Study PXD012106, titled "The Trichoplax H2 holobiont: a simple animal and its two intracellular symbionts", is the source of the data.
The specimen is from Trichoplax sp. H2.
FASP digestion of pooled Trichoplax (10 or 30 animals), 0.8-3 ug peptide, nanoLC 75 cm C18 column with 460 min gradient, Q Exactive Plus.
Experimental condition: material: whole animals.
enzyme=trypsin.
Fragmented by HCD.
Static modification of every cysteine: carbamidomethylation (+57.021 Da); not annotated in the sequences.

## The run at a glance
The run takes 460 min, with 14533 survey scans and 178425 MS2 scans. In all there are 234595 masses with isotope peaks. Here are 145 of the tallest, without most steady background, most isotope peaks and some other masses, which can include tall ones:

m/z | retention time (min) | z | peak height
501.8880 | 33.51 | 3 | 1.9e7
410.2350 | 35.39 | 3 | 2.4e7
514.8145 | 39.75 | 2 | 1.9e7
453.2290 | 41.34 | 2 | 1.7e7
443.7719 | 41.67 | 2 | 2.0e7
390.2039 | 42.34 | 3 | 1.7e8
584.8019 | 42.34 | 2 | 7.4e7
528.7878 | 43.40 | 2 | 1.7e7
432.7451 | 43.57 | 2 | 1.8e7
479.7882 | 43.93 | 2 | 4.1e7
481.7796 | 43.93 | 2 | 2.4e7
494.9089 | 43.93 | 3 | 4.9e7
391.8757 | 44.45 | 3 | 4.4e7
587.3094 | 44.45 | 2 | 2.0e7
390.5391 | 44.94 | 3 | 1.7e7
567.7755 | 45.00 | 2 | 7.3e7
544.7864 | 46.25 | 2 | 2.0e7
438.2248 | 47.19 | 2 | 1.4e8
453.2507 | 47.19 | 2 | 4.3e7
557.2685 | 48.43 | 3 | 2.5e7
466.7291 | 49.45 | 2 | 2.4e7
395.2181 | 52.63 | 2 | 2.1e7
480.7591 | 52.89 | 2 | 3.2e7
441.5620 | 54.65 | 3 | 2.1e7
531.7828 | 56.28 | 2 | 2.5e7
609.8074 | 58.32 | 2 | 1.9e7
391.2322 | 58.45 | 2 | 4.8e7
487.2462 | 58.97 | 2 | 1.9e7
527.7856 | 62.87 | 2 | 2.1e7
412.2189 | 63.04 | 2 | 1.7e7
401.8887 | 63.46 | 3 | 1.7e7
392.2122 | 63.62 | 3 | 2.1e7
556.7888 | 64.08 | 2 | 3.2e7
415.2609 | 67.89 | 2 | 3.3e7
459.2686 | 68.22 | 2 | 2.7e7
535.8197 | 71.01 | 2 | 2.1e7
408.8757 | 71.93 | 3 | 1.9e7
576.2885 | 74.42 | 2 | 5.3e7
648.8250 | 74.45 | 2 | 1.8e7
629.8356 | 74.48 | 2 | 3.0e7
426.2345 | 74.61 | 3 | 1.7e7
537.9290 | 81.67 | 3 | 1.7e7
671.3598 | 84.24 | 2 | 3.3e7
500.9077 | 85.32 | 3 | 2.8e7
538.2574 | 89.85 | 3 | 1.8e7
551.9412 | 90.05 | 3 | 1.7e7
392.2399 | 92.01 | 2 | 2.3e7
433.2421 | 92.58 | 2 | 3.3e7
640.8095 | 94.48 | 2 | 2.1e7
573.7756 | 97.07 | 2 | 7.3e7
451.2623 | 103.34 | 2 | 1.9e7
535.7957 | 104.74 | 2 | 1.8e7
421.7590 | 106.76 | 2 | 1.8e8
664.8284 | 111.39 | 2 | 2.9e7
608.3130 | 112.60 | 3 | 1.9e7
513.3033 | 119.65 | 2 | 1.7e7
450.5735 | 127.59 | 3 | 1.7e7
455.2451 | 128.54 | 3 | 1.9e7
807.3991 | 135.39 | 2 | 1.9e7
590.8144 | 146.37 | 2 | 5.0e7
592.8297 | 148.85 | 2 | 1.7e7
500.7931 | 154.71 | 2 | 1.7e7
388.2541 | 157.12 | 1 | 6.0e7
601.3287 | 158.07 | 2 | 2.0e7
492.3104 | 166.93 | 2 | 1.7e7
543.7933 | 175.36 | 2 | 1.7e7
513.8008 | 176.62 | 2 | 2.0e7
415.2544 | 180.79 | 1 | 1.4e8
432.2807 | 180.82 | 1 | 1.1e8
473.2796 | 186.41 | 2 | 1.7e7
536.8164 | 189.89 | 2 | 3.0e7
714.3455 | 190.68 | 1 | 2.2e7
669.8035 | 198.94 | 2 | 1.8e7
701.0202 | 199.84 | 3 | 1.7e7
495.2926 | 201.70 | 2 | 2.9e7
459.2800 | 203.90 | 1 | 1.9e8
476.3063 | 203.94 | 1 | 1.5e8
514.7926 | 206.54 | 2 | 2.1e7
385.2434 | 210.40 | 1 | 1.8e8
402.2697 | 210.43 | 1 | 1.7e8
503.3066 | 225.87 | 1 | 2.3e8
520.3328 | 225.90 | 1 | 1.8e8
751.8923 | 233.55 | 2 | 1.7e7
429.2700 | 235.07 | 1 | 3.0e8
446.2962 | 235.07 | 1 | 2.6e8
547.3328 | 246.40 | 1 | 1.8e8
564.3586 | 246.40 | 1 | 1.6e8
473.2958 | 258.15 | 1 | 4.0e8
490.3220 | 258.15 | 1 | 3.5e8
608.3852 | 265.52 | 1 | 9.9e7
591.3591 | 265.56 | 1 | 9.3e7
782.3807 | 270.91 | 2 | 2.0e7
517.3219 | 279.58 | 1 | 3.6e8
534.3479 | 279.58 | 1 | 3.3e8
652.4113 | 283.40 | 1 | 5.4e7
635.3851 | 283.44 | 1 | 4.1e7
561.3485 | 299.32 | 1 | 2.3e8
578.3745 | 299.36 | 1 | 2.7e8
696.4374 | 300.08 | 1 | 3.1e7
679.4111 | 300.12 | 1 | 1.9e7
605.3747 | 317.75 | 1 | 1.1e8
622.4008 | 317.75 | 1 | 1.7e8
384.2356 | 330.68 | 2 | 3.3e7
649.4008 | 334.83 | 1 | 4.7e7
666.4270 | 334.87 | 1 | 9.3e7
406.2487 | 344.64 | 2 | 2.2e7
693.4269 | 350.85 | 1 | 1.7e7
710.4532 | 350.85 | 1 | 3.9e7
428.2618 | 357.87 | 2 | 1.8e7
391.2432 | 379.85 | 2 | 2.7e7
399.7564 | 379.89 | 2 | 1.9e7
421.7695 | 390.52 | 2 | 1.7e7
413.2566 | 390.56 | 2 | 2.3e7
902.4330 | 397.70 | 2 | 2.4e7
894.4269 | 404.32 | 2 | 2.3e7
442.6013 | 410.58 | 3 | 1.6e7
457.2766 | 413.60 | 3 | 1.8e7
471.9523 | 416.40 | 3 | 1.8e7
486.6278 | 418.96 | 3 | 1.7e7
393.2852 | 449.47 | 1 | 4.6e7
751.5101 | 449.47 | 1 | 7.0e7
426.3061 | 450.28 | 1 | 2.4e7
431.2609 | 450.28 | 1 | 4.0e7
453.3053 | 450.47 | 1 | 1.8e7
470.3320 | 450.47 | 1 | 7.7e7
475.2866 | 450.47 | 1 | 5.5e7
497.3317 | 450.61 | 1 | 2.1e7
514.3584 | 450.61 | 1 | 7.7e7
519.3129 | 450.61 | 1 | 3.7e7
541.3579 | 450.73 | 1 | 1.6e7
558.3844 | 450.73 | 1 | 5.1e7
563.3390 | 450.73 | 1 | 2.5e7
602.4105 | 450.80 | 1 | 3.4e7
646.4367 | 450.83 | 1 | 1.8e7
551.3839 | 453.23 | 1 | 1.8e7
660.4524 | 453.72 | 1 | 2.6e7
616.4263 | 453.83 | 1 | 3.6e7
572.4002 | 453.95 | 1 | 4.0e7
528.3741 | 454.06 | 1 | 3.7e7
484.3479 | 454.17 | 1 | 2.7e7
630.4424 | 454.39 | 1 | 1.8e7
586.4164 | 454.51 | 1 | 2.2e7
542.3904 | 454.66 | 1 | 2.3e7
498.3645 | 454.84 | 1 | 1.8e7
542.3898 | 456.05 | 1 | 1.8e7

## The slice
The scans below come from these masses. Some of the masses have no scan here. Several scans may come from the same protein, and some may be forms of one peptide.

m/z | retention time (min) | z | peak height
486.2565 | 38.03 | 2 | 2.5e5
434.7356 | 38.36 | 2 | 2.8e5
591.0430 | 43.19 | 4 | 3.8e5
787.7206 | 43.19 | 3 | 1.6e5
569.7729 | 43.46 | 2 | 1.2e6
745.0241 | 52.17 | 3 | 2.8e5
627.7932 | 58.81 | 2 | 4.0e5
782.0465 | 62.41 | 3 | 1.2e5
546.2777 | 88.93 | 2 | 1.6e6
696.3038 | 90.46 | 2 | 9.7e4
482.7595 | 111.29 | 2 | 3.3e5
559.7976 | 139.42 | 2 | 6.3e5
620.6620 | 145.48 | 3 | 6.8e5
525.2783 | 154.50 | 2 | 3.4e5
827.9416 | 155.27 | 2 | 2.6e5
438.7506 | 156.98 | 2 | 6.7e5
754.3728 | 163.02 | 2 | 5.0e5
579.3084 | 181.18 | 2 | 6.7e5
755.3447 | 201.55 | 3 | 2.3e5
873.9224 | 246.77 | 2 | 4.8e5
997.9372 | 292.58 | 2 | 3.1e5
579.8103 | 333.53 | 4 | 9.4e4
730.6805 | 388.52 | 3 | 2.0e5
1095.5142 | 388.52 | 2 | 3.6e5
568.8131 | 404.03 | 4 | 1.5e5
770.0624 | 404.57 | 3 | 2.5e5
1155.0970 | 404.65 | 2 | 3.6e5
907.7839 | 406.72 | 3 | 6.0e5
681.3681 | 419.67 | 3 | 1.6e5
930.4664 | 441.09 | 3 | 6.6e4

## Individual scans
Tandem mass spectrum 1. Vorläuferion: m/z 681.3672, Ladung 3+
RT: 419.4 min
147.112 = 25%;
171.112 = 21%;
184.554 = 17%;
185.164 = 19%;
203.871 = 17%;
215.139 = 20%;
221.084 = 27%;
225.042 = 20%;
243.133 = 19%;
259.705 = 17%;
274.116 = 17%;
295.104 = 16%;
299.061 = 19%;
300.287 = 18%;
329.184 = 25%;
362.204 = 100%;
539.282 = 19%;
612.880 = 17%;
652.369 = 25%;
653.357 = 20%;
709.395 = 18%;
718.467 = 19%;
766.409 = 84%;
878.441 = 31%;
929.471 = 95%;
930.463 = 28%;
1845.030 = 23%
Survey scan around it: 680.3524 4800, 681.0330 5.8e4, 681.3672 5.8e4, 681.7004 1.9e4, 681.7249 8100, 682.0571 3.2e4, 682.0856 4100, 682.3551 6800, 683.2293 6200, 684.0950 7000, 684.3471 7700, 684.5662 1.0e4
Peptide candidates:
1. ELVSQLISELYGSFISQK picked at isotope +1, strong
From: MI domain-containing protein (TRIADDRAFT_64126, B3S3I2, Trichoplax adhaerens)
Ion assignments:
362.20: y3
929.47: y8
766.41: y7
329.18: internal SQL
652.37: b6-H2O
147.11: y1
215.14: a2
653.36: b6-NH3
539.28: b5-H2O
243.13: b2
709.40: y6

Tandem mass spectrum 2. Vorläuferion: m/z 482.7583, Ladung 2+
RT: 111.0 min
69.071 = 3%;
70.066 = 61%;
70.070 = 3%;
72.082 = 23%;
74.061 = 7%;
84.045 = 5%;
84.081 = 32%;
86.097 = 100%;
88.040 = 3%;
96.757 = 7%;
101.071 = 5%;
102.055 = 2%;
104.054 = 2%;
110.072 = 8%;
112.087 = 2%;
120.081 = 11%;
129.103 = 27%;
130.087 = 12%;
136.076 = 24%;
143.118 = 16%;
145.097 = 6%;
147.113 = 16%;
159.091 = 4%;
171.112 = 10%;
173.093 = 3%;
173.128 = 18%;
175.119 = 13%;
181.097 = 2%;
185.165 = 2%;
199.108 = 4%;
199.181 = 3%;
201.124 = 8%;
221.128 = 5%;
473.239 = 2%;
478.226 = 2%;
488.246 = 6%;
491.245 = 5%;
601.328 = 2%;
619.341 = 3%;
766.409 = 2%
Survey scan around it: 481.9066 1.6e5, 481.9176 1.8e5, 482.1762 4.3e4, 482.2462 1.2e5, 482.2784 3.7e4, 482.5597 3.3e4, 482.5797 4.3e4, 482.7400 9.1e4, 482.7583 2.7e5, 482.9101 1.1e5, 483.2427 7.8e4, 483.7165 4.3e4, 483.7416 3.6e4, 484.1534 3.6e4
Peptide candidates:
1. ISYLTPDR, strong
From: PID domain-containing protein (TRIADDRAFT_58883, B3S3X8, Trichoplax adhaerens)
Ion assignments:
86.10: imm L/I
70.07: imm P
136.08: imm Y
173.13: a2
175.12: y1
171.11: internal TP-CO
201.12: b2
74.06: imm T
488.25: y4
199.11: internal TP
88.04: imm D
112.09: imm R-NH3
601.33: y5
181.10: internal TP-H2O

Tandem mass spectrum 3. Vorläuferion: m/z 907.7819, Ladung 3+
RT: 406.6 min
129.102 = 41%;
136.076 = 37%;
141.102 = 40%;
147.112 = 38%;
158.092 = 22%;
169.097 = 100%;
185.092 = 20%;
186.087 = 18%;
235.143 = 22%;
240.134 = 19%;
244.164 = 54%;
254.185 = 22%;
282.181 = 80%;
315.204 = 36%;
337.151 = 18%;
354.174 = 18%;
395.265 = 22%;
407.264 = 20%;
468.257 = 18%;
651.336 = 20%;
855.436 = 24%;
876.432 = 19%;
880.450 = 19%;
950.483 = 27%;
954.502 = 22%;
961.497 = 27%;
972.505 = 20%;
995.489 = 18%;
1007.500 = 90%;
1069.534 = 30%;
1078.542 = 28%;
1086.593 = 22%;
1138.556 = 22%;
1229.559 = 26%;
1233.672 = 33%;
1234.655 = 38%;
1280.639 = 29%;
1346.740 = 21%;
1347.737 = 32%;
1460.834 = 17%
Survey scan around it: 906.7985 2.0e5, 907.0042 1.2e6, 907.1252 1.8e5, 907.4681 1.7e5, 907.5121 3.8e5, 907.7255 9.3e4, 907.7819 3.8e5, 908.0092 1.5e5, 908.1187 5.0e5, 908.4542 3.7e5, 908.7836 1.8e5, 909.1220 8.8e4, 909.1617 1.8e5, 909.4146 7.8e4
Peptide candidates:
1. YVVEHNLVDCIVTTAGGIEEDFIK, strong
From: deoxyhypusine synthase (TRIADDRAFT_20912, B3RNI1, Trichoplax adhaerens)
Ion assignments:
1007.50: y9
129.10: y1-H2O
147.11: y1
136.08: imm Y
1069.53: b9
1280.64: y12
1078.54: y10
950.48: y8
1229.56: b10
855.44: b7
954.50: b8
235.14: a2
651.34: y5
407.26: y3
876.43: y7-NH3
186.09: internal AGG

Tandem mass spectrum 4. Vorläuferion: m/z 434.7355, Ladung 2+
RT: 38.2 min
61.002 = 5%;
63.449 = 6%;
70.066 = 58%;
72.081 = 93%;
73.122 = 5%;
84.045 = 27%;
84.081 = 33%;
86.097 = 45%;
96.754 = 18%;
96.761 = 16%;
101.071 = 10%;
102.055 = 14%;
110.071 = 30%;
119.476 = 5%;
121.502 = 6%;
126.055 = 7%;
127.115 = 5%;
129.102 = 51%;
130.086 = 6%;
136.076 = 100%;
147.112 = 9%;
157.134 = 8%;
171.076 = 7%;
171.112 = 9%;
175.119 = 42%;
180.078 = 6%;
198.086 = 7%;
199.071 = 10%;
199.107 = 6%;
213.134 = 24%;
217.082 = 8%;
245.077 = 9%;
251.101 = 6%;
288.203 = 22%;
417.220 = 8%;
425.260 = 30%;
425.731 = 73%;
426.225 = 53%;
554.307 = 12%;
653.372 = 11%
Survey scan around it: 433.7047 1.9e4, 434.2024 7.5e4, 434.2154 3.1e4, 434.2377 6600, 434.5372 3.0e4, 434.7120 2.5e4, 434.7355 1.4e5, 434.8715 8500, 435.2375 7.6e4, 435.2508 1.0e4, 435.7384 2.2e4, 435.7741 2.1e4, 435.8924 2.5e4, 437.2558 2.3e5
Peptide candidates:
1. QSVEHLR, very strong
From: MI domain-containing protein (TRIADDRAFT_64126, B3S3I2, Trichoplax adhaerens)
Ion assignments:
72.08: imm V
425.73: p-H2O^2
426.23: p-NH3^2
86.10: imm L/I
175.12: y1
110.07: imm H
425.26: y3
84.05: imm E-H2O
288.20: y2
102.06: imm E
554.31: y4
653.37: y5
101.07: a1
199.07: b2-NH3
198.09: b2-H2O

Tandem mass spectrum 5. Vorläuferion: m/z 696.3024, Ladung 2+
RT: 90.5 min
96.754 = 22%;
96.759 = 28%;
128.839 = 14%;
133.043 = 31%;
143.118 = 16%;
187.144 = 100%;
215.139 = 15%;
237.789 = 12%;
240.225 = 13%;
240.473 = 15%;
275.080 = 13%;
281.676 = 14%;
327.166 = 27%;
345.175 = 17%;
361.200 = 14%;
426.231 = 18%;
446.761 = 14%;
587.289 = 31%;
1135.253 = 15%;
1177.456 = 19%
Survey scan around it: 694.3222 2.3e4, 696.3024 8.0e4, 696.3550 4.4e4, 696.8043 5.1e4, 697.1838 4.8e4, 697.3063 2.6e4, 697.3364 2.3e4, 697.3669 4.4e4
Peptide candidates:
1. TICNSDNPEWR, strong
From: C2 domain-containing protein (TRIADDRAFT_28445, B3S2V0, Trichoplax adhaerens)
Ion assignments:
187.14: a2
587.29: y4
133.04: imm C(cam)
1177.46: y9
215.14: b2
361.20: y2

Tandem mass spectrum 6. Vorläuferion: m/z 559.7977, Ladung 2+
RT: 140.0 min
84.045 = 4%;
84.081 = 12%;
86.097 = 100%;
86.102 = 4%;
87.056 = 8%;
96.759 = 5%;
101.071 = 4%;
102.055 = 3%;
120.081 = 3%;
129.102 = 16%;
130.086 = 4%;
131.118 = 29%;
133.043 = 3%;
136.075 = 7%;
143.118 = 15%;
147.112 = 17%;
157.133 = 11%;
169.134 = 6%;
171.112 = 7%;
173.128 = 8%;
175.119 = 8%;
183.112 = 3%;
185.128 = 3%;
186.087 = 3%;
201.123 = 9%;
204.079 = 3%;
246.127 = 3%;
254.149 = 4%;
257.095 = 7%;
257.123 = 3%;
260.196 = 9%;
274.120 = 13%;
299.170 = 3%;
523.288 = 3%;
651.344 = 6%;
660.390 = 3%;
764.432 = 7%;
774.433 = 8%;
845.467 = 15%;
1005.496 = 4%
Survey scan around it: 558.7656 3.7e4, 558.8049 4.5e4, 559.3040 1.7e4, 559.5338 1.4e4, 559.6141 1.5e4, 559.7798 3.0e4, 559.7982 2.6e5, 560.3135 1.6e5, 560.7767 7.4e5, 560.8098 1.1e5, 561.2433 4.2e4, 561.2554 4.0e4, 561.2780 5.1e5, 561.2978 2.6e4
Peptide candidates:
1. LCANALSEIK, very strong
From: PID domain-containing protein (TRIADDRAFT_58883, B3S3X8, Trichoplax adhaerens)
Ion assignments:
86.10: imm L/I
147.11: y1
129.10: y1-H2O
845.47: y8
274.12: b2
84.08: imm K-NH3
157.13: internal AL-CO
260.20: y2
201.12: internal LS
173.13: internal LS-CO
774.43: y7
87.06: imm N
130.09: y1-NH3
1005.50: y9
84.05: imm E-H2O
183.11: internal LS-H2O
102.06: imm E
246.13: a2
133.04: imm C(cam)
257.12: internal ANA
299.17: internal NAL
186.09: internal AN
660.39: y6
185.13: internal AL

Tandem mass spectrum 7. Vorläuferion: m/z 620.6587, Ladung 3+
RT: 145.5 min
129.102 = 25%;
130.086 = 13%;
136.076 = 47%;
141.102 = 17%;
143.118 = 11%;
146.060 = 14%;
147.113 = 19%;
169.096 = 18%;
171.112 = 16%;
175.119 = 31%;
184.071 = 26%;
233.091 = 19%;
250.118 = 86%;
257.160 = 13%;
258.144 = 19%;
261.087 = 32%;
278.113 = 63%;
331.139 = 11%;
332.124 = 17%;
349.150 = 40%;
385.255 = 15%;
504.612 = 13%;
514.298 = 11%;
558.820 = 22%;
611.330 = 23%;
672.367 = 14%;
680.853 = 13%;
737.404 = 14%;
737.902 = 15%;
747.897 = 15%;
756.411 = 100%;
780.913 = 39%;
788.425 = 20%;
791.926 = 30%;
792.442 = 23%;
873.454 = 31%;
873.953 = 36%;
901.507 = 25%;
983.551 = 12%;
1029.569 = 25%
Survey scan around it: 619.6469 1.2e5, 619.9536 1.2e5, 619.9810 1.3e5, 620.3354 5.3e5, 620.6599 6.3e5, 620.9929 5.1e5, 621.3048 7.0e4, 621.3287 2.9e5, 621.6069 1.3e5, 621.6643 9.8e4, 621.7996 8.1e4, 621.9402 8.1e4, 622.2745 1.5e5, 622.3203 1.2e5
Peptide candidates:
1. NYAPASNLQLNEEIKR, very strong
From: Aminotransferase class I/classII domain-containing protein (TRIADDRAFT_60599, B3S8N2, Trichoplax adhaerens)
Ion assignments:
756.41: y13^2
250.12: a2
278.11: b2
136.08: imm Y
349.15: b3
873.95: y15^2 13C
261.09: b2-NH3
873.45: y15^2
175.12: y1
791.93: y14^2
1029.57: y8
901.51: y7
788.43: y6
169.10: internal AP
332.12: b3-NH3
141.10: internal AP-CO
747.90: y13-NH3^2
672.37: y11^2
504.61: y13^3
331.14: b3-H2O

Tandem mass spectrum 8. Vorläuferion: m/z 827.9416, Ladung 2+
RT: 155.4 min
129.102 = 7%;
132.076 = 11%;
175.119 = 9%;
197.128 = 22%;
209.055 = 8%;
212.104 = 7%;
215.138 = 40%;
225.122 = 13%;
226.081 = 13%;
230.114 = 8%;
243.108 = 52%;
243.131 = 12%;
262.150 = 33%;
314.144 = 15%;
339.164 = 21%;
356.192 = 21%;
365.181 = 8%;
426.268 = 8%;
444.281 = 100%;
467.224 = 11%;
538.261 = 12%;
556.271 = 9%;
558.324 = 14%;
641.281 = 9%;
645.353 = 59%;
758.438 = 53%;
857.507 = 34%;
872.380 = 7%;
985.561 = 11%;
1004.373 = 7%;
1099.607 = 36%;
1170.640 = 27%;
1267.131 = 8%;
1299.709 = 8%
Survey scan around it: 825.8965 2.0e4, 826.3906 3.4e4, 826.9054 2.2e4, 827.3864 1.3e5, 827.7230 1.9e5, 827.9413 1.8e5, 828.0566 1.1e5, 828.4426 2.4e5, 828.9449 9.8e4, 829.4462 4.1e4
Peptide candidates:
1. EINQANQVLSNPSLK, very strong
From: J domain-containing protein (TRIADDRAFT_19620, B3RLQ1, Trichoplax adhaerens)
Ion assignments:
444.28: y4
645.35: y6
758.44: y7
243.11: internal NQ
215.14: a2
1099.61: y10
857.51: y8
1170.64: y11
339.16: b3-H2O
356.19: internal INQ
314.14: internal NQA
558.32: y5
225.12: b2-H2O
538.26: b5-H2O
243.13: b2
467.22: b4-H2O
985.56: y9
556.27: b5
426.27: y4-H2O
129.10: y1-H2O
212.10: internal NP

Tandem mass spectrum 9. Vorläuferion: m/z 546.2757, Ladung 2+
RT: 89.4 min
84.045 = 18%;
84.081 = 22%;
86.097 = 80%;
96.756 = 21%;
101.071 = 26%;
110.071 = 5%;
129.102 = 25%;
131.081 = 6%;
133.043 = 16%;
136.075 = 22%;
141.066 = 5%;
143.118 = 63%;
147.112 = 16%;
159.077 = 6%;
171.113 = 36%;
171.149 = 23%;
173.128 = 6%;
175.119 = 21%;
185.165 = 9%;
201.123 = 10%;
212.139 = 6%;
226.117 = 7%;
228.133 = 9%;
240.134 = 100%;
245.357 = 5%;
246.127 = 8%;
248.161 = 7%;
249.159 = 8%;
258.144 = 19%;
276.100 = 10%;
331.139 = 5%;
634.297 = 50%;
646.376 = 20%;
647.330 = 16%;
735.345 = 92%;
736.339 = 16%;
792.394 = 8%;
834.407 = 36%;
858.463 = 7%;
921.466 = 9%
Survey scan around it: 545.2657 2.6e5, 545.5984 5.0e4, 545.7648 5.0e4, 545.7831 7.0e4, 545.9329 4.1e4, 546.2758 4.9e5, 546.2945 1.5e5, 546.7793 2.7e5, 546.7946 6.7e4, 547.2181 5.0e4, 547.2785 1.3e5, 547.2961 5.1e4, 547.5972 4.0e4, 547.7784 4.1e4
Peptide candidates: not identified

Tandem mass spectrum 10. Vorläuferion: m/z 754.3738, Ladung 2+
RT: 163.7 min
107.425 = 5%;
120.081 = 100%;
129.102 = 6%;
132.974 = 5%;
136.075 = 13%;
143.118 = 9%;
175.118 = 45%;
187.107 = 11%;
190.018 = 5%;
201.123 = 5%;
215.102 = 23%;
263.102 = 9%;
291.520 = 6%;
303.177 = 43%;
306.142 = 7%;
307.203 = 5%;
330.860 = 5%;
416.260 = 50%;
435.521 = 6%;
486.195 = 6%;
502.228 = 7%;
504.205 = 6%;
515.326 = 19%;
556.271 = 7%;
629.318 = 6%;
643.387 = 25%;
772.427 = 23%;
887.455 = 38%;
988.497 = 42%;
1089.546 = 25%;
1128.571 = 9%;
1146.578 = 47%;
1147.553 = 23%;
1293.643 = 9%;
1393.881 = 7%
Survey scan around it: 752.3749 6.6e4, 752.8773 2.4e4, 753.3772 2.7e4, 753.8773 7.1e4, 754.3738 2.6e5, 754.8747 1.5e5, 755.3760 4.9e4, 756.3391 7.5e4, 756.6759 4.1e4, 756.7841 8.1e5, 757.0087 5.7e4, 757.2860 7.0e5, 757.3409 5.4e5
Peptide candidates: unassigned

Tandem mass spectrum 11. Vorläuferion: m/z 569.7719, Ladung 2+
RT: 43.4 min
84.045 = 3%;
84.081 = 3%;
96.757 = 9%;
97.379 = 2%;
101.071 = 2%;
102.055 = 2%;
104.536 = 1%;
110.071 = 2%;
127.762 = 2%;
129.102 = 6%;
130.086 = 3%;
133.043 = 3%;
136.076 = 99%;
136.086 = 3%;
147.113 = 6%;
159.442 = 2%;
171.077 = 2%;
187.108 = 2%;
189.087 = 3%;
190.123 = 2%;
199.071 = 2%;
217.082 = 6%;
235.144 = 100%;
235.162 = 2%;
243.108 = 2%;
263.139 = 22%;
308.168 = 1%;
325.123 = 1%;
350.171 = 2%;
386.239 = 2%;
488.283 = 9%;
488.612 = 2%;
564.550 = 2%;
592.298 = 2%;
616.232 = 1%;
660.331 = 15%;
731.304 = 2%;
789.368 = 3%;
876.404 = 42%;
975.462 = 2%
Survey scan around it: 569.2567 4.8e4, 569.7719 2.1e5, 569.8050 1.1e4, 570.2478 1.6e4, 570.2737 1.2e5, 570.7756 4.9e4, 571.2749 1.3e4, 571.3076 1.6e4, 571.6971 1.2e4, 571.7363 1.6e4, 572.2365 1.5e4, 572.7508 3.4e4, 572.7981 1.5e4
Peptide candidates:
1. YVSEGDGGQVK, very strong
From: MI domain-containing protein (TRIADDRAFT_64126, B3S3I2, Trichoplax adhaerens)
Ion assignments:
235.14: a2
136.08: imm Y
876.40: y9
263.14: b2
660.33: y7
488.28: y5
129.10: y1-H2O
147.11: y1
217.08: internal SE
789.37: y8
130.09: y1-NH3
84.08: imm K-NH3
189.09: internal SE-CO
84.05: imm E-H2O
187.11: internal VS
101.07: imm Q
350.17: b3
199.07: internal SE-H2O
102.06: imm E
243.11: internal GGQ

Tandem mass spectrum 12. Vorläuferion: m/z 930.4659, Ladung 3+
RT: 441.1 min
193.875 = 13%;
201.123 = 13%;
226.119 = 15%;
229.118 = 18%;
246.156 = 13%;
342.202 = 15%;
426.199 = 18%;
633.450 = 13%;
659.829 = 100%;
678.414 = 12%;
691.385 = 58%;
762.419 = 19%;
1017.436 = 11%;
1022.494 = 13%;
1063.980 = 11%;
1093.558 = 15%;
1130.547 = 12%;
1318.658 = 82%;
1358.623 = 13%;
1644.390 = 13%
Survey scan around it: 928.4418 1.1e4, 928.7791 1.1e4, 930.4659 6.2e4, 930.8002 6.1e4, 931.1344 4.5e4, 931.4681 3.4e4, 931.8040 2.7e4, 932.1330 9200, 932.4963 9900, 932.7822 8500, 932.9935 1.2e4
Peptide candidates:
1. DILNSLDDMILDIPGAAEMAGQFIAR, strong
From: MI domain-containing protein (TRIADDRAFT_64126, B3S3I2, Trichoplax adhaerens)
Ion assignments:
659.83: y13^2
1318.66: y13
691.39: y6
762.42: y7
229.12: b2
426.20: internal PGAAE
226.12: internal PGA
342.20: b3
1093.56: y10
201.12: a2
246.16: y2
1022.49: y9
1130.55: b10
1017.44: b9

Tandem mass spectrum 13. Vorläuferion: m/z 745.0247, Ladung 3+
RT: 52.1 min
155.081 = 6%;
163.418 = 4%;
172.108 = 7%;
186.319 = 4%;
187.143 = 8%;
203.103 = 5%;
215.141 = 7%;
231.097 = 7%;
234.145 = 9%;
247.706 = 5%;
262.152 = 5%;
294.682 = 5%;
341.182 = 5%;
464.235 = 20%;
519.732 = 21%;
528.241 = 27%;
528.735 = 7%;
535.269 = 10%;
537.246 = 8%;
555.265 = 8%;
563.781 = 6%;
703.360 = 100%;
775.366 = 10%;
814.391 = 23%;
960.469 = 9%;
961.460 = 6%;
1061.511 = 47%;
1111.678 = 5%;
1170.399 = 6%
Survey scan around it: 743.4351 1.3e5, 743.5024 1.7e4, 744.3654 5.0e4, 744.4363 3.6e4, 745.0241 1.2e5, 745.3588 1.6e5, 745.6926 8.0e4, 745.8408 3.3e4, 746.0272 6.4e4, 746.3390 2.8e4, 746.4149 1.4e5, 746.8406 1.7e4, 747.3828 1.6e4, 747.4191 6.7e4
Peptide candidates:
1. QAEDKTNANTVTEQPAATESK, strong
From: PID domain-containing protein (TRIADDRAFT_58883, B3S3X8, Trichoplax adhaerens)
Ion assignments:
703.36: y7
1061.51: y10
528.24: b10-H2O^2
814.39: b15^2
464.24: y4
535.27: y5
960.47: y9
234.15: y2
537.25: b10^2
231.10: internal TE
528.74: b10-NH3^2
172.11: a2
341.18: internal PAAT
203.10: internal TE-CO

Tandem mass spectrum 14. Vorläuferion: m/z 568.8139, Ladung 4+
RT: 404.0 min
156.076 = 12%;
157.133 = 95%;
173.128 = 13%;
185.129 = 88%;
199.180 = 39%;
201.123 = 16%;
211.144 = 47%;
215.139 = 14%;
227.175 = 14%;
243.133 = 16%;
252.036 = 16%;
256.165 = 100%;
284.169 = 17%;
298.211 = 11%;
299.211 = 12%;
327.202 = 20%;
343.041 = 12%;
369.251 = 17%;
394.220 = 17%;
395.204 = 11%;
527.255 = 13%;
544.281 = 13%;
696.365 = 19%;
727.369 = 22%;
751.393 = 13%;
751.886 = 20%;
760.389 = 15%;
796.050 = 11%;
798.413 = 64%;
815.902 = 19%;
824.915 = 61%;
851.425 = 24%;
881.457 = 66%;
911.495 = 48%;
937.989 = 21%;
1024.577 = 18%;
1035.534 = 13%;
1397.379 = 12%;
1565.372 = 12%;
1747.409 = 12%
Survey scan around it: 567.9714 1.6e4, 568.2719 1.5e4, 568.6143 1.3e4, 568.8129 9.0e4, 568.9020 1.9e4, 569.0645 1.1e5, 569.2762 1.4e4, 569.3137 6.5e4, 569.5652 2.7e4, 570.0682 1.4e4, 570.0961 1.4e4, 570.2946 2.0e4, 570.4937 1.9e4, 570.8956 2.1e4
Peptide candidates:
1. AALAALLEQETHLIASIDQHK, very strong
From: IQ motif and ubiquitin-like domain-containing protein (TRIADDRAFT_25964, B3RXX4, Trichoplax adhaerens)
Ion assignments:
256.17: b3
157.13: internal AL-CO
185.13: internal AL
881.46: y15^2
798.41: y7
824.92: y14^2
911.50: y8
199.18: internal LL-CO
727.37: y6
937.99: y16^2
327.20: b4
751.89: y13-NH3^2
696.37: y12^2
815.90: y14-H2O^2
1024.58: y9
394.22: y3-H2O
284.17: y2
369.25: internal LAAL
243.13: y6^3
201.12: internal SI
760.39: y13^2
227.18: internal LL
751.39: y13-H2O^2
527.26: y4
173.13: internal SI-CO
298.21: internal ALL
395.20: y3-NH3

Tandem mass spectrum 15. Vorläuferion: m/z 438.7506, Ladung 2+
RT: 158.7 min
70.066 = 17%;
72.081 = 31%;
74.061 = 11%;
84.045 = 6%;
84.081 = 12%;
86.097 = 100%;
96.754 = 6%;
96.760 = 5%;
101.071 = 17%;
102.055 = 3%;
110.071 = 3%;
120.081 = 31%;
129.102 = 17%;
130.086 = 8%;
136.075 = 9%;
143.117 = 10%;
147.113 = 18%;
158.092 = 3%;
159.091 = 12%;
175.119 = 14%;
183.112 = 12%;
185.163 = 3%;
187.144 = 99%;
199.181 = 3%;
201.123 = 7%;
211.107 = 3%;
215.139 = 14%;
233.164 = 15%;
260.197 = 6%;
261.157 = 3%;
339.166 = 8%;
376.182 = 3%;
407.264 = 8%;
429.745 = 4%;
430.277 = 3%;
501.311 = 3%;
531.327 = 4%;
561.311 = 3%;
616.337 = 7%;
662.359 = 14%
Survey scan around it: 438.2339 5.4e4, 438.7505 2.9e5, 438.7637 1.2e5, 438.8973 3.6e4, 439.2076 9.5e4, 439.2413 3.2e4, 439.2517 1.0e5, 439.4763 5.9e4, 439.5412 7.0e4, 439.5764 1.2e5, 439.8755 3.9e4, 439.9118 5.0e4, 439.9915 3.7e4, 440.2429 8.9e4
Peptide candidates: unassigned

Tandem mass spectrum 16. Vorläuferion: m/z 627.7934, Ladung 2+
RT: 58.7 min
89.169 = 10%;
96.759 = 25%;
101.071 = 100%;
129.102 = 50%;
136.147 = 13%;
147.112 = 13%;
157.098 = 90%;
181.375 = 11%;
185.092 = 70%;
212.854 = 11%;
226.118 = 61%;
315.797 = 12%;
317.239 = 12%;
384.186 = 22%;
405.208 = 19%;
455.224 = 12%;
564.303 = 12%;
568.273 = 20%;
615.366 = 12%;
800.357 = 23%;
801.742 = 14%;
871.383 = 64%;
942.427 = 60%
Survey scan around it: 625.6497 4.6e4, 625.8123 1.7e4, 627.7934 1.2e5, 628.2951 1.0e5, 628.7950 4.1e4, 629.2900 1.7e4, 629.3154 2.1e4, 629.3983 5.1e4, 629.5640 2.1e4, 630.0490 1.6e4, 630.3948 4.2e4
Peptide candidates:
1. SPQAAMTYGSNK, very strong
From: MI domain-containing protein (TRIADDRAFT_64126, B3S3I2, Trichoplax adhaerens)
Ion assignments:
101.07: imm Q
157.10: a2
185.09: b2
226.12: internal PQ
942.43: y9
129.10: y1-H2O
800.36: y7
384.19: b4
568.27: y5
405.21: y4
147.11: y1
455.22: b5

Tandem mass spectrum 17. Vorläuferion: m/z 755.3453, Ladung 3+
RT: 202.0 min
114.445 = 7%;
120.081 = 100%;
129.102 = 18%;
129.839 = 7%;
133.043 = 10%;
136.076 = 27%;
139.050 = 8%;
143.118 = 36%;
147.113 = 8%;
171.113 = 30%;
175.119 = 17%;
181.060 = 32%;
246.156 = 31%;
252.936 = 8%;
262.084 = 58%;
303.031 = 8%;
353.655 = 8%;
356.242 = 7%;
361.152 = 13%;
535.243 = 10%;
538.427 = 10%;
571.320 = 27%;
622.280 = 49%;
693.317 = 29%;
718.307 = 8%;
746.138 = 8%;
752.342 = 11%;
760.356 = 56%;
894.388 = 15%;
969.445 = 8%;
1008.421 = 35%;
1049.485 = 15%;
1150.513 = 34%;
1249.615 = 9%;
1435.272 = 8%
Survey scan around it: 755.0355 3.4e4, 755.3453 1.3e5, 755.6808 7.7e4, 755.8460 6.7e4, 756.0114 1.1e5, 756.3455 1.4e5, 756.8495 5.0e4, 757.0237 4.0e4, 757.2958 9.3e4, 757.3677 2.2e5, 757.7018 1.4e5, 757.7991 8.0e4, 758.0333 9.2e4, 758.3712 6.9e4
Peptide candidates:
1. AVADDCLPPAFVNSNASSESGR, strong
From: MI domain-containing protein (TRIADDRAFT_64126, B3S3I2, Trichoplax adhaerens)
Ion assignments:
120.08: imm F
760.36: y15^2
622.28: y6
143.12: a2
1008.42: y10
171.11: b2
693.32: y7
175.12: y1
894.39: y9
133.04: imm C(cam)
535.24: y5

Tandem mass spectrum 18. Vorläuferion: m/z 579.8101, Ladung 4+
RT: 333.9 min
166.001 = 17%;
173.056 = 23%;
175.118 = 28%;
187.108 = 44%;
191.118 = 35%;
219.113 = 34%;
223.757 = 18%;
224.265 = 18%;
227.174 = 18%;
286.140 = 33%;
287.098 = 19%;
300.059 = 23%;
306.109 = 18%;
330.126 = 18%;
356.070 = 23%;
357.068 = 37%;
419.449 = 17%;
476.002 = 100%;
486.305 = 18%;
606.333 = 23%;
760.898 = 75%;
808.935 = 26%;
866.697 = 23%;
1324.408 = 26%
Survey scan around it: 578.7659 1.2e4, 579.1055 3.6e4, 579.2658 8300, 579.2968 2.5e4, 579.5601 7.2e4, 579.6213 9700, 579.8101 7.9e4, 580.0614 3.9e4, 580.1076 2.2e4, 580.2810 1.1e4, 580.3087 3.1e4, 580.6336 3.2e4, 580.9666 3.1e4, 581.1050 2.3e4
Peptide candidates: not identified

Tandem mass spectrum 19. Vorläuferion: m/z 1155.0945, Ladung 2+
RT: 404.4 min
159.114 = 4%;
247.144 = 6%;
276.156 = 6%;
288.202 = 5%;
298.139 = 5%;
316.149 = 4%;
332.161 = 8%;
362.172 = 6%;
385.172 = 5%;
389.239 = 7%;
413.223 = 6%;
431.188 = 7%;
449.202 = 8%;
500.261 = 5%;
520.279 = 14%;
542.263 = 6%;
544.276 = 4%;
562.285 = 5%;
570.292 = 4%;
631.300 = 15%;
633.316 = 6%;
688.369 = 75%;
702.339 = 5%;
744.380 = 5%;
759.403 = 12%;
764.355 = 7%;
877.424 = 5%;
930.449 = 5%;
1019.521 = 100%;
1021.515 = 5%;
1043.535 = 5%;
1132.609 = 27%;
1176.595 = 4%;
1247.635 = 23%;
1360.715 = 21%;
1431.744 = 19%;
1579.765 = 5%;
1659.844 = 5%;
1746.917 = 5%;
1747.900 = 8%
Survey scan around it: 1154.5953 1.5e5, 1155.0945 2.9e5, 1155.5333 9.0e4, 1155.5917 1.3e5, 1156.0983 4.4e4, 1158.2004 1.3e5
Peptide candidates:
1. VFDSISDLALDIPYAPAMLEK picked at isotope +1, very strong
From: MI domain-containing protein (TRIADDRAFT_64126, B3S3I2, Trichoplax adhaerens)
Ion assignments:
1019.52: y9
688.37: y6
1132.61: y10
1247.64: y11
1360.72: y12
1431.74: y13
631.30: b6-H2O
520.28: y4
759.40: y7
449.20: b4
332.16: internal PYA
389.24: y3
764.36: b7
431.19: b4-H2O
276.16: y2
413.22: internal PAML
542.26: internal PAMLE
247.14: b2
362.17: b3
562.29: b5
1659.84: y15
1043.54: b10-H2O
298.14: internal DSI-H2O
930.45: b9-H2O
877.42: b8
1746.92: y16
544.28: b5-H2O
1176.60: b11
316.15: internal DSI

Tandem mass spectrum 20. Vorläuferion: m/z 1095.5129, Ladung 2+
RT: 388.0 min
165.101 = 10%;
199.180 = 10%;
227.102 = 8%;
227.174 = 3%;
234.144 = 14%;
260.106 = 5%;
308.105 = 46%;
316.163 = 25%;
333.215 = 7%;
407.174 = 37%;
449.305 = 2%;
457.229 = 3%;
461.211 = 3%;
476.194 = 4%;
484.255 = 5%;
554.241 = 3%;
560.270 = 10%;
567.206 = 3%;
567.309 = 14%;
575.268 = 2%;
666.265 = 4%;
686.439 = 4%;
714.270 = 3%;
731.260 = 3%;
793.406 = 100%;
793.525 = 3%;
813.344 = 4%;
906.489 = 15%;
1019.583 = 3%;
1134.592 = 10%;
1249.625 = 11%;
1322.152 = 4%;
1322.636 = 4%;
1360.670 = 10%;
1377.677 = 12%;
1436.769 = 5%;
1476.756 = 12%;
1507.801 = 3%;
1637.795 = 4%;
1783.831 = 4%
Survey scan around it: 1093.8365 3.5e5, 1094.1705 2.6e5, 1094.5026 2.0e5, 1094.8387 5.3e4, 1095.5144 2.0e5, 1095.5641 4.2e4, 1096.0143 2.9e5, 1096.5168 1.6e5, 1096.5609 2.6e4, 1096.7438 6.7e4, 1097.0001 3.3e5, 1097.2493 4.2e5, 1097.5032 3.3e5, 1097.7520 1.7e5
Peptide candidates:
1. FCVFCVQDDIIPESFVSK, very strong
From: MI domain-containing protein (TRIADDRAFT_64126, B3S3I2, Trichoplax adhaerens)
Ion assignments:
793.41: y7
308.11: b2
407.17: b3
906.49: y8
234.14: y2
567.31: y5
1476.76: y13
1377.68: y12
1249.63: y11
199.18: internal II-CO
1360.67: y12-NH3
560.27: internal PESFV
1134.59: y10
227.10: internal PE
333.22: y3
260.11: internal CV
1783.83: y15
813.34: b6
227.17: internal II
567.21: internal CVFC
457.23: internal DDII
1019.58: y9
554.24: b4
714.27: b5

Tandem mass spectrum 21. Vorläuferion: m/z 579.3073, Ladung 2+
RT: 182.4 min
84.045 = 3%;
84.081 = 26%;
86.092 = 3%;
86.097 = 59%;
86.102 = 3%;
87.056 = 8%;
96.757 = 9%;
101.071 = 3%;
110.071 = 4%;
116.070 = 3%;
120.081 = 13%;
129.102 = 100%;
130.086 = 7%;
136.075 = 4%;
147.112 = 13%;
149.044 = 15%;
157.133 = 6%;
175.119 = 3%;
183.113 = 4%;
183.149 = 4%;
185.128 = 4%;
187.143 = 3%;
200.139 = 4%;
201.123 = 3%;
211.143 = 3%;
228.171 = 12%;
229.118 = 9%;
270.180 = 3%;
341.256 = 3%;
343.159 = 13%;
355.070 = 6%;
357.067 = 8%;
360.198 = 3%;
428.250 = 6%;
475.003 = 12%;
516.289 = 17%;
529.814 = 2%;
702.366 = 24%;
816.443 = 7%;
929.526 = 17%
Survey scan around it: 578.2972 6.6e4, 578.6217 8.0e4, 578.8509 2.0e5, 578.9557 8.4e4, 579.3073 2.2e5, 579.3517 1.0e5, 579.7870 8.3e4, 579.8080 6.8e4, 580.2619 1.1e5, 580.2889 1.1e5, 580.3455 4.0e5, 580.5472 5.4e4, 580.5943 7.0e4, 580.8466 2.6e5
Peptide candidates:
1. LDNIWGVGGAR, very strong
From: MI domain-containing protein (TRIADDRAFT_64126, B3S3I2, Trichoplax adhaerens)
Ion assignments:
86.10: imm L/I
702.37: y7
516.29: y6
343.16: b3
229.12: b2
87.06: imm N
360.20: y4
201.12: a2
175.12: y1

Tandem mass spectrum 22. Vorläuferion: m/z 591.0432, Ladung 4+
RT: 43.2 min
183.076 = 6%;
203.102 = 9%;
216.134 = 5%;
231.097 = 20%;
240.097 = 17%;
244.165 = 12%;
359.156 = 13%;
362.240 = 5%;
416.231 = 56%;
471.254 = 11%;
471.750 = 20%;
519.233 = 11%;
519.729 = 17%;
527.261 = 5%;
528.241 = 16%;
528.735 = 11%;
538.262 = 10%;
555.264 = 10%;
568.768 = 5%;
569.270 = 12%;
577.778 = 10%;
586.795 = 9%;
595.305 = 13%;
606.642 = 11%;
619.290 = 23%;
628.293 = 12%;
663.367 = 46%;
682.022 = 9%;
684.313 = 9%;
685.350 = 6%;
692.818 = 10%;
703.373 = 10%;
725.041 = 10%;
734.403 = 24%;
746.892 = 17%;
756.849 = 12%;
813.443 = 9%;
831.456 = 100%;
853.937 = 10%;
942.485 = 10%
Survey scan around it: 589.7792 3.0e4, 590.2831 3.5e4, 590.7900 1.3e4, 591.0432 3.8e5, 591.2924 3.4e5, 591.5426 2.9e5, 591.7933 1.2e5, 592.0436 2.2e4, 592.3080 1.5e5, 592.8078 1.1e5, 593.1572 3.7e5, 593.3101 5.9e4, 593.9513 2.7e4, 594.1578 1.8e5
Against scan 13, this peptide measures about 128.09 Da heavier. Moved by the same mass: scan 13's y2 to 362.24 (y3 here), y5 to 663.37 (y6 here), y7 to 831.46 (y8 here).
Peptide candidates:
1. QAEDKTNANTVTEQPAATESKK, weak
From: PID domain-containing protein (TRIADDRAFT_58883, B3S3X8, Trichoplax adhaerens), if the peptide is right
Ion assignments:
831.46: y8
416.23: y8^2
663.37: y6
734.40: y7
471.75: y9-NH3^2
231.10: internal TE
528.24: b10-H2O^2
359.16: internal TEQ
595.31: y11^2
628.29: b12-H2O^2
756.85: b14-H2O^2
471.25: y9-H2O^2
528.74: b10-NH3^2
577.78: b11-H2O^2
692.82: b13-H2O^2
942.49: y9-NH3
203.10: internal TE-CO
813.44: y8-H2O
183.08: b2-NH3
362.24: y3
216.13: internal SK

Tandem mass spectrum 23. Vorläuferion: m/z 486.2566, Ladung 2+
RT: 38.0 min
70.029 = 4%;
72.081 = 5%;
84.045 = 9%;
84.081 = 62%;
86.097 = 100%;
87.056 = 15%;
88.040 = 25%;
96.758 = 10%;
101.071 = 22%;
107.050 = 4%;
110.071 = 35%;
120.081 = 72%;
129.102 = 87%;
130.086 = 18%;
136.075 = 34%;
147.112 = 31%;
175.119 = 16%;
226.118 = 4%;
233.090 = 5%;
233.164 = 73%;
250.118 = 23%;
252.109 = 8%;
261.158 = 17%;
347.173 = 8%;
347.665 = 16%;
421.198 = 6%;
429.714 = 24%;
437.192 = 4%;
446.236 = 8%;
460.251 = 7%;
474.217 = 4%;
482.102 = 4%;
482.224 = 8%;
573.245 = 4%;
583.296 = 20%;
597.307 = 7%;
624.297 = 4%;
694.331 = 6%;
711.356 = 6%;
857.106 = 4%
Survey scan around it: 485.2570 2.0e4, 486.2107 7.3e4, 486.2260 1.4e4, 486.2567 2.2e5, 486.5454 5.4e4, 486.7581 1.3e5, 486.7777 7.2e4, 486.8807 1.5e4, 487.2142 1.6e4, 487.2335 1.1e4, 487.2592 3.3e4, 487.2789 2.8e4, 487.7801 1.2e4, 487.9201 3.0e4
Peptide candidates:
1. LFQHNANK, very strong
From: PID domain-containing protein (TRIADDRAFT_58883, B3S3X8, Trichoplax adhaerens)
Ion assignments:
86.10: imm L/I
129.10: y1-H2O
233.16: a2
120.08: imm F
84.08: imm K-NH3
110.07: imm H
147.11: y1
429.71: y7^2
101.07: imm Q
583.30: y5
130.09: y1-NH3
261.16: b2
347.67: b6-NH3^2
87.06: imm N
84.05: imm Q-NH3
446.24: y4
252.11: internal HN
347.17: b6-H2O^2
711.36: b6
421.20: y7-NH3^2
694.33: b6-NH3
437.19: internal HNAN

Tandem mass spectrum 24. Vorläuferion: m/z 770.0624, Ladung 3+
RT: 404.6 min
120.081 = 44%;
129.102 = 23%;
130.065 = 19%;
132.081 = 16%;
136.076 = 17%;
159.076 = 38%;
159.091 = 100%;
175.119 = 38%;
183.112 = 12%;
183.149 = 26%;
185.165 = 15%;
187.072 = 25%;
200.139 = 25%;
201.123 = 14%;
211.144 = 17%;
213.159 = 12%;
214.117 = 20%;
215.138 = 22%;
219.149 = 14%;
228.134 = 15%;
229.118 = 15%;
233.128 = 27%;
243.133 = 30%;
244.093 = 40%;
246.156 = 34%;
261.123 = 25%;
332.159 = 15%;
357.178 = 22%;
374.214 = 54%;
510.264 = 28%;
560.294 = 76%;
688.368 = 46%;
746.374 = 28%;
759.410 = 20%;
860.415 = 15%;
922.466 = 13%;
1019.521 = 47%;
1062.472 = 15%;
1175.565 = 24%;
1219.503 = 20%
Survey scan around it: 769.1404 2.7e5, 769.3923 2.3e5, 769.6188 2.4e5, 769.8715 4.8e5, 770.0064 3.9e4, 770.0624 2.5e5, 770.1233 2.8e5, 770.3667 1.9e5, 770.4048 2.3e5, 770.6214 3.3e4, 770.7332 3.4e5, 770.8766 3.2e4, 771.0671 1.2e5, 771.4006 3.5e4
Peptide candidates:
1. VFDSISDLALDIPYAPAMLEK, weak
From: MI domain-containing protein (TRIADDRAFT_64126, B3S3I2, Trichoplax adhaerens), if the peptide is right
Ion assignments:
1019.52: y9
688.37: y6
120.08: imm F
510.26: y9^2
129.10: y1-H2O
759.41: y7
136.08: imm Y
332.16: internal PYA
219.15: a2
922.47: y8

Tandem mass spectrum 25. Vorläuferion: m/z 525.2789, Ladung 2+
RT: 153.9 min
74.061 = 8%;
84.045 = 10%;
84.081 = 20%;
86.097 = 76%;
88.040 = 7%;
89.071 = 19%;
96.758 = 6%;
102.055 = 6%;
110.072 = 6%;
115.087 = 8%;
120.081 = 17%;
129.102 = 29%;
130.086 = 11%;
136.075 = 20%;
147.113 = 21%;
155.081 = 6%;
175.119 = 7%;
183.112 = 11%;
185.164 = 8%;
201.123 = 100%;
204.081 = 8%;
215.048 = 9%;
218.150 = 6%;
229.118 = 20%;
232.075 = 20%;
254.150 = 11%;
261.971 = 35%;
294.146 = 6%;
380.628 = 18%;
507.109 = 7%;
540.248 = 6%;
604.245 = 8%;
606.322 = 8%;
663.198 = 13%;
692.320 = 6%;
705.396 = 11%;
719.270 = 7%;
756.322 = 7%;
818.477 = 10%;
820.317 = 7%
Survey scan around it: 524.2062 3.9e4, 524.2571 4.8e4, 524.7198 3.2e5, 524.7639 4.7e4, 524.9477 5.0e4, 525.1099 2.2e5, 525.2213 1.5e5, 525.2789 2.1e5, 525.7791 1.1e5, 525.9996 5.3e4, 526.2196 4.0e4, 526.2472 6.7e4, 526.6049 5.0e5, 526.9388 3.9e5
Peptide candidates:
1. ACLVCSLVK, strong
From: Transcription elongation factor SPT4 (TRIADDRAFT_28457, B3S4E4, Trichoplax adhaerens)
Ion assignments:
86.10: imm L/I
129.10: y1-H2O
147.11: y1
84.08: imm K-NH3
232.08: b2
130.09: y1-NH3
705.40: y6
818.48: y7
204.08: a2
606.32: y5

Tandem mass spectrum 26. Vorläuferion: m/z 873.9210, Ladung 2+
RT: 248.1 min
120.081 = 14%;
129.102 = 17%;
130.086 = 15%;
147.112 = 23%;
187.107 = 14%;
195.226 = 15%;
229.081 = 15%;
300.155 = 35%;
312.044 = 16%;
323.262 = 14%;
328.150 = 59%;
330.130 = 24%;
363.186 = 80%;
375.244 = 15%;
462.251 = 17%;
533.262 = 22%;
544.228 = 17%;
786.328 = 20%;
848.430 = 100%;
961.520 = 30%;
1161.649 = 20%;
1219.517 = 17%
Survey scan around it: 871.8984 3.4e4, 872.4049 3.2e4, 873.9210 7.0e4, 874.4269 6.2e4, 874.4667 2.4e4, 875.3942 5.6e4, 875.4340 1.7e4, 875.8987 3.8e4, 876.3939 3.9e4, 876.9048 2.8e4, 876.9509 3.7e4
Peptide candidates: not identified

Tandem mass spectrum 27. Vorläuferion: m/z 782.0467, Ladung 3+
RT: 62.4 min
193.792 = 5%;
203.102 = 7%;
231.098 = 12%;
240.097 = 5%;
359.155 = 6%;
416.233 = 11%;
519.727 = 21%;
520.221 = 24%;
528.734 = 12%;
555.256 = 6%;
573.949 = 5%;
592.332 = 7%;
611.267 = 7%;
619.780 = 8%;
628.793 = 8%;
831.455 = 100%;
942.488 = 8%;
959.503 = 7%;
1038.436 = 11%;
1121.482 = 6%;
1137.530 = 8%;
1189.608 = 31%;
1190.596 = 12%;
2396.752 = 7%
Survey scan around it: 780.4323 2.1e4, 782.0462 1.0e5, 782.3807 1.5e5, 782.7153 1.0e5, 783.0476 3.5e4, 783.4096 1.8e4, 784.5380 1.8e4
Peptide candidates:
1. [Gln->pyro-Glu]-QAEDKTNANTVTEQPAATESKK, strong
From: PID domain-containing protein (TRIADDRAFT_58883, B3S3X8, Trichoplax adhaerens)
Ion assignments:
831.46: y8
1189.61: y11
520.22: b10-NH3^2
519.73: b10-H2O^2
231.10: internal TE
528.73: b10^2
416.23: y8^2
942.49: y9-NH3
1137.53: b11-H2O
628.79: b12^2
592.33: y5
203.10: internal TE-CO
359.16: internal TEQ

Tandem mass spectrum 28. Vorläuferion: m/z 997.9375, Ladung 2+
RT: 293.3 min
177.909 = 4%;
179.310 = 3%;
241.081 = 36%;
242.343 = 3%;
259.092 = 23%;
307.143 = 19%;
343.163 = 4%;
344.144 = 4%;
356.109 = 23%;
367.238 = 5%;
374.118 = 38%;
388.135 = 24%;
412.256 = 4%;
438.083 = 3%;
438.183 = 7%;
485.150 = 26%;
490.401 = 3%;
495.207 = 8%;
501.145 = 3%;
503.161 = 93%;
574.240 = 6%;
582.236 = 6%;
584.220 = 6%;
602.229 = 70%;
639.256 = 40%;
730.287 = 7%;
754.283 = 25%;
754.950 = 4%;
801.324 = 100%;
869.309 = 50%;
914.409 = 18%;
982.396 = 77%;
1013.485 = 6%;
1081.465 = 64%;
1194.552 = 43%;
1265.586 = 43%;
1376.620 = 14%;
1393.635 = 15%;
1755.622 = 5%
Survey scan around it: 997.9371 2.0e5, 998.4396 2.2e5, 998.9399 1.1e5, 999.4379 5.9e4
Peptide candidates: unknown

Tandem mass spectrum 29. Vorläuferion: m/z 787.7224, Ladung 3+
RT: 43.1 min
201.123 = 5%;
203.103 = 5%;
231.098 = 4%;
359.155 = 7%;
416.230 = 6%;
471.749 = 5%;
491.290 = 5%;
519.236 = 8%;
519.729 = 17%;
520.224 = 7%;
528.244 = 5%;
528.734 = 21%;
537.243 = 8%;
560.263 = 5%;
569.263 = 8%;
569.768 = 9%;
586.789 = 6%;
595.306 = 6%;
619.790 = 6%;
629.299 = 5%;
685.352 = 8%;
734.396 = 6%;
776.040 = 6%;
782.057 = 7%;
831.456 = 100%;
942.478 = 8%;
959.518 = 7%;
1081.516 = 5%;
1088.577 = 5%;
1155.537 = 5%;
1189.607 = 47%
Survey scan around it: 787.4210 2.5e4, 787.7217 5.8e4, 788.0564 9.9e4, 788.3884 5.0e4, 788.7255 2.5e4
Against scan 27, the neutral mass is about 17.03 Da heavier. The peaks in common include that scan's y8, y8^2 and y11. Moved by the same mass, divided by the ion's charge: scan 27's b10^2 to 537.24.
Peptide candidates:
1. QAEDKTNANTVTEQPAATESKK, strong
From: PID domain-containing protein (TRIADDRAFT_58883, B3S3X8, Trichoplax adhaerens)
Ion assignments:
831.46: y8
1189.61: y11
528.73: b10-NH3^2
942.48: y9-NH3
537.24: b10^2
782.06: p-NH3^3
359.16: internal TEQ
959.52: y9
595.31: y11^2
586.79: b11^2
416.23: y8^2
734.40: y7
1088.58: y10
1155.54: b11-NH3
491.29: y4
528.24: b10-H2O^2
471.75: y9-NH3^2
203.10: internal TE-CO
201.12: internal TV
1081.52: y20^2
231.10: internal TE

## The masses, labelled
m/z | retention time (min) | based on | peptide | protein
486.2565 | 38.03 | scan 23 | LFQHNANK | PID domain-containing protein (B3S3X8)
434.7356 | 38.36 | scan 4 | QSVEHLR | MI domain-containing protein (B3S3I2)
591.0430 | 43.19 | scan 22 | QAEDKTNANTVTEQPAATESKK (uncertain) | PID domain-containing protein (B3S3X8), if the peptide is right
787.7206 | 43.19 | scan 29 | QAEDKTNANTVTEQPAATESKK | PID domain-containing protein (B3S3X8)
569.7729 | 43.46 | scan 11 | YVSEGDGGQVK | MI domain-containing protein (B3S3I2)
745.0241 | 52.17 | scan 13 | QAEDKTNANTVTEQPAATESK | PID domain-containing protein (B3S3X8)
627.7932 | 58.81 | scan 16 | SPQAAMTYGSNK | MI domain-containing protein (B3S3I2)
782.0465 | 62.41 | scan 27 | [Gln->pyro-Glu]-QAEDKTNANTVTEQPAATESKK | PID domain-containing protein (B3S3X8)
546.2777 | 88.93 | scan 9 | unlabelled | -
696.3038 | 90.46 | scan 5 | TICNSDNPEWR | C2 domain-containing protein (B3S2V0)
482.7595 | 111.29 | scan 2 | ISYLTPDR | PID domain-containing protein (B3S3X8)
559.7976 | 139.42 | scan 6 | LCANALSEIK | PID domain-containing protein (B3S3X8)
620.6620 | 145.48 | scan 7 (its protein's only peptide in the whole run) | NYAPASNLQLNEEIKR | Aminotransferase class I/classII domain-containing protein (B3S8N2) (rests on one peptide)
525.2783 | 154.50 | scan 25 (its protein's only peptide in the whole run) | ACLVCSLVK | Transcription elongation factor SPT4 (B3S4E4) (rests on one peptide)
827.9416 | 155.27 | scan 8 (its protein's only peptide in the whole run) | EINQANQVLSNPSLK | J domain-containing protein (B3RLQ1) (rests on one peptide)
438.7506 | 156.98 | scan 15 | unlabelled | -
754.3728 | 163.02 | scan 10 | unlabelled | -
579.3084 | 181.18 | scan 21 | LDNIWGVGGAR | MI domain-containing protein (B3S3I2)
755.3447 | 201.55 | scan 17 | AVADDCLPPAFVNSNASSESGR | MI domain-containing protein (B3S3I2)
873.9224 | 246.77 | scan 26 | unlabelled | -
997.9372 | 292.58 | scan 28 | unlabelled | -
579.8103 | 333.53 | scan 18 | unlabelled | -
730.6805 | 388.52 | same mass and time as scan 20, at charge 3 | FCVFCVQDDIIPESFVSK | MI domain-containing protein (B3S3I2)
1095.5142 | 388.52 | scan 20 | FCVFCVQDDIIPESFVSK | MI domain-containing protein (B3S3I2)
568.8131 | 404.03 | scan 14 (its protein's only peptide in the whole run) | AALAALLEQETHLIASIDQHK | IQ motif and ubiquitin-like domain-containing protein (B3RXX4) (rests on one peptide)
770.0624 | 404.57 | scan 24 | VFDSISDLALDIPYAPAMLEK (uncertain) | MI domain-containing protein (B3S3I2), if the peptide is right
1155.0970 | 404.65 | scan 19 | VFDSISDLALDIPYAPAMLEK picked at isotope +1 | MI domain-containing protein (B3S3I2)
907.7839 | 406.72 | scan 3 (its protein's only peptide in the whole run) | YVVEHNLVDCIVTTAGGIEEDFIK | deoxyhypusine synthase (B3RNI1) (rests on one peptide)
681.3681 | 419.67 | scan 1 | ELVSQLISELYGSFISQK picked at isotope +1 | MI domain-containing protein (B3S3I2)
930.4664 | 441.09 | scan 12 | DILNSLDDMILDIPGAAEMAGQFIAR | MI domain-containing protein (B3S3I2)

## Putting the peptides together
- Scans 1, 4, 11, 12, 16, 17, 19, 20 and 21: 9 peptides of MI domain-containing protein (TRIADDRAFT_64126, B3S3I2, Trichoplax adhaerens). These scans cover residues 47-58, 181-198, 206-253, 272-289, 349-387 and 396-406 of its 415 residues. Scan 24 may belong here too.
- Scans 2, 6, 13, 23, 27 and 29: 5 peptides of PID domain-containing protein (TRIADDRAFT_58883, B3S3X8, Trichoplax adhaerens). These scans cover residues 48-57, 102-117 and 250-271 of its 840 residues. Scan 22 may belong here too.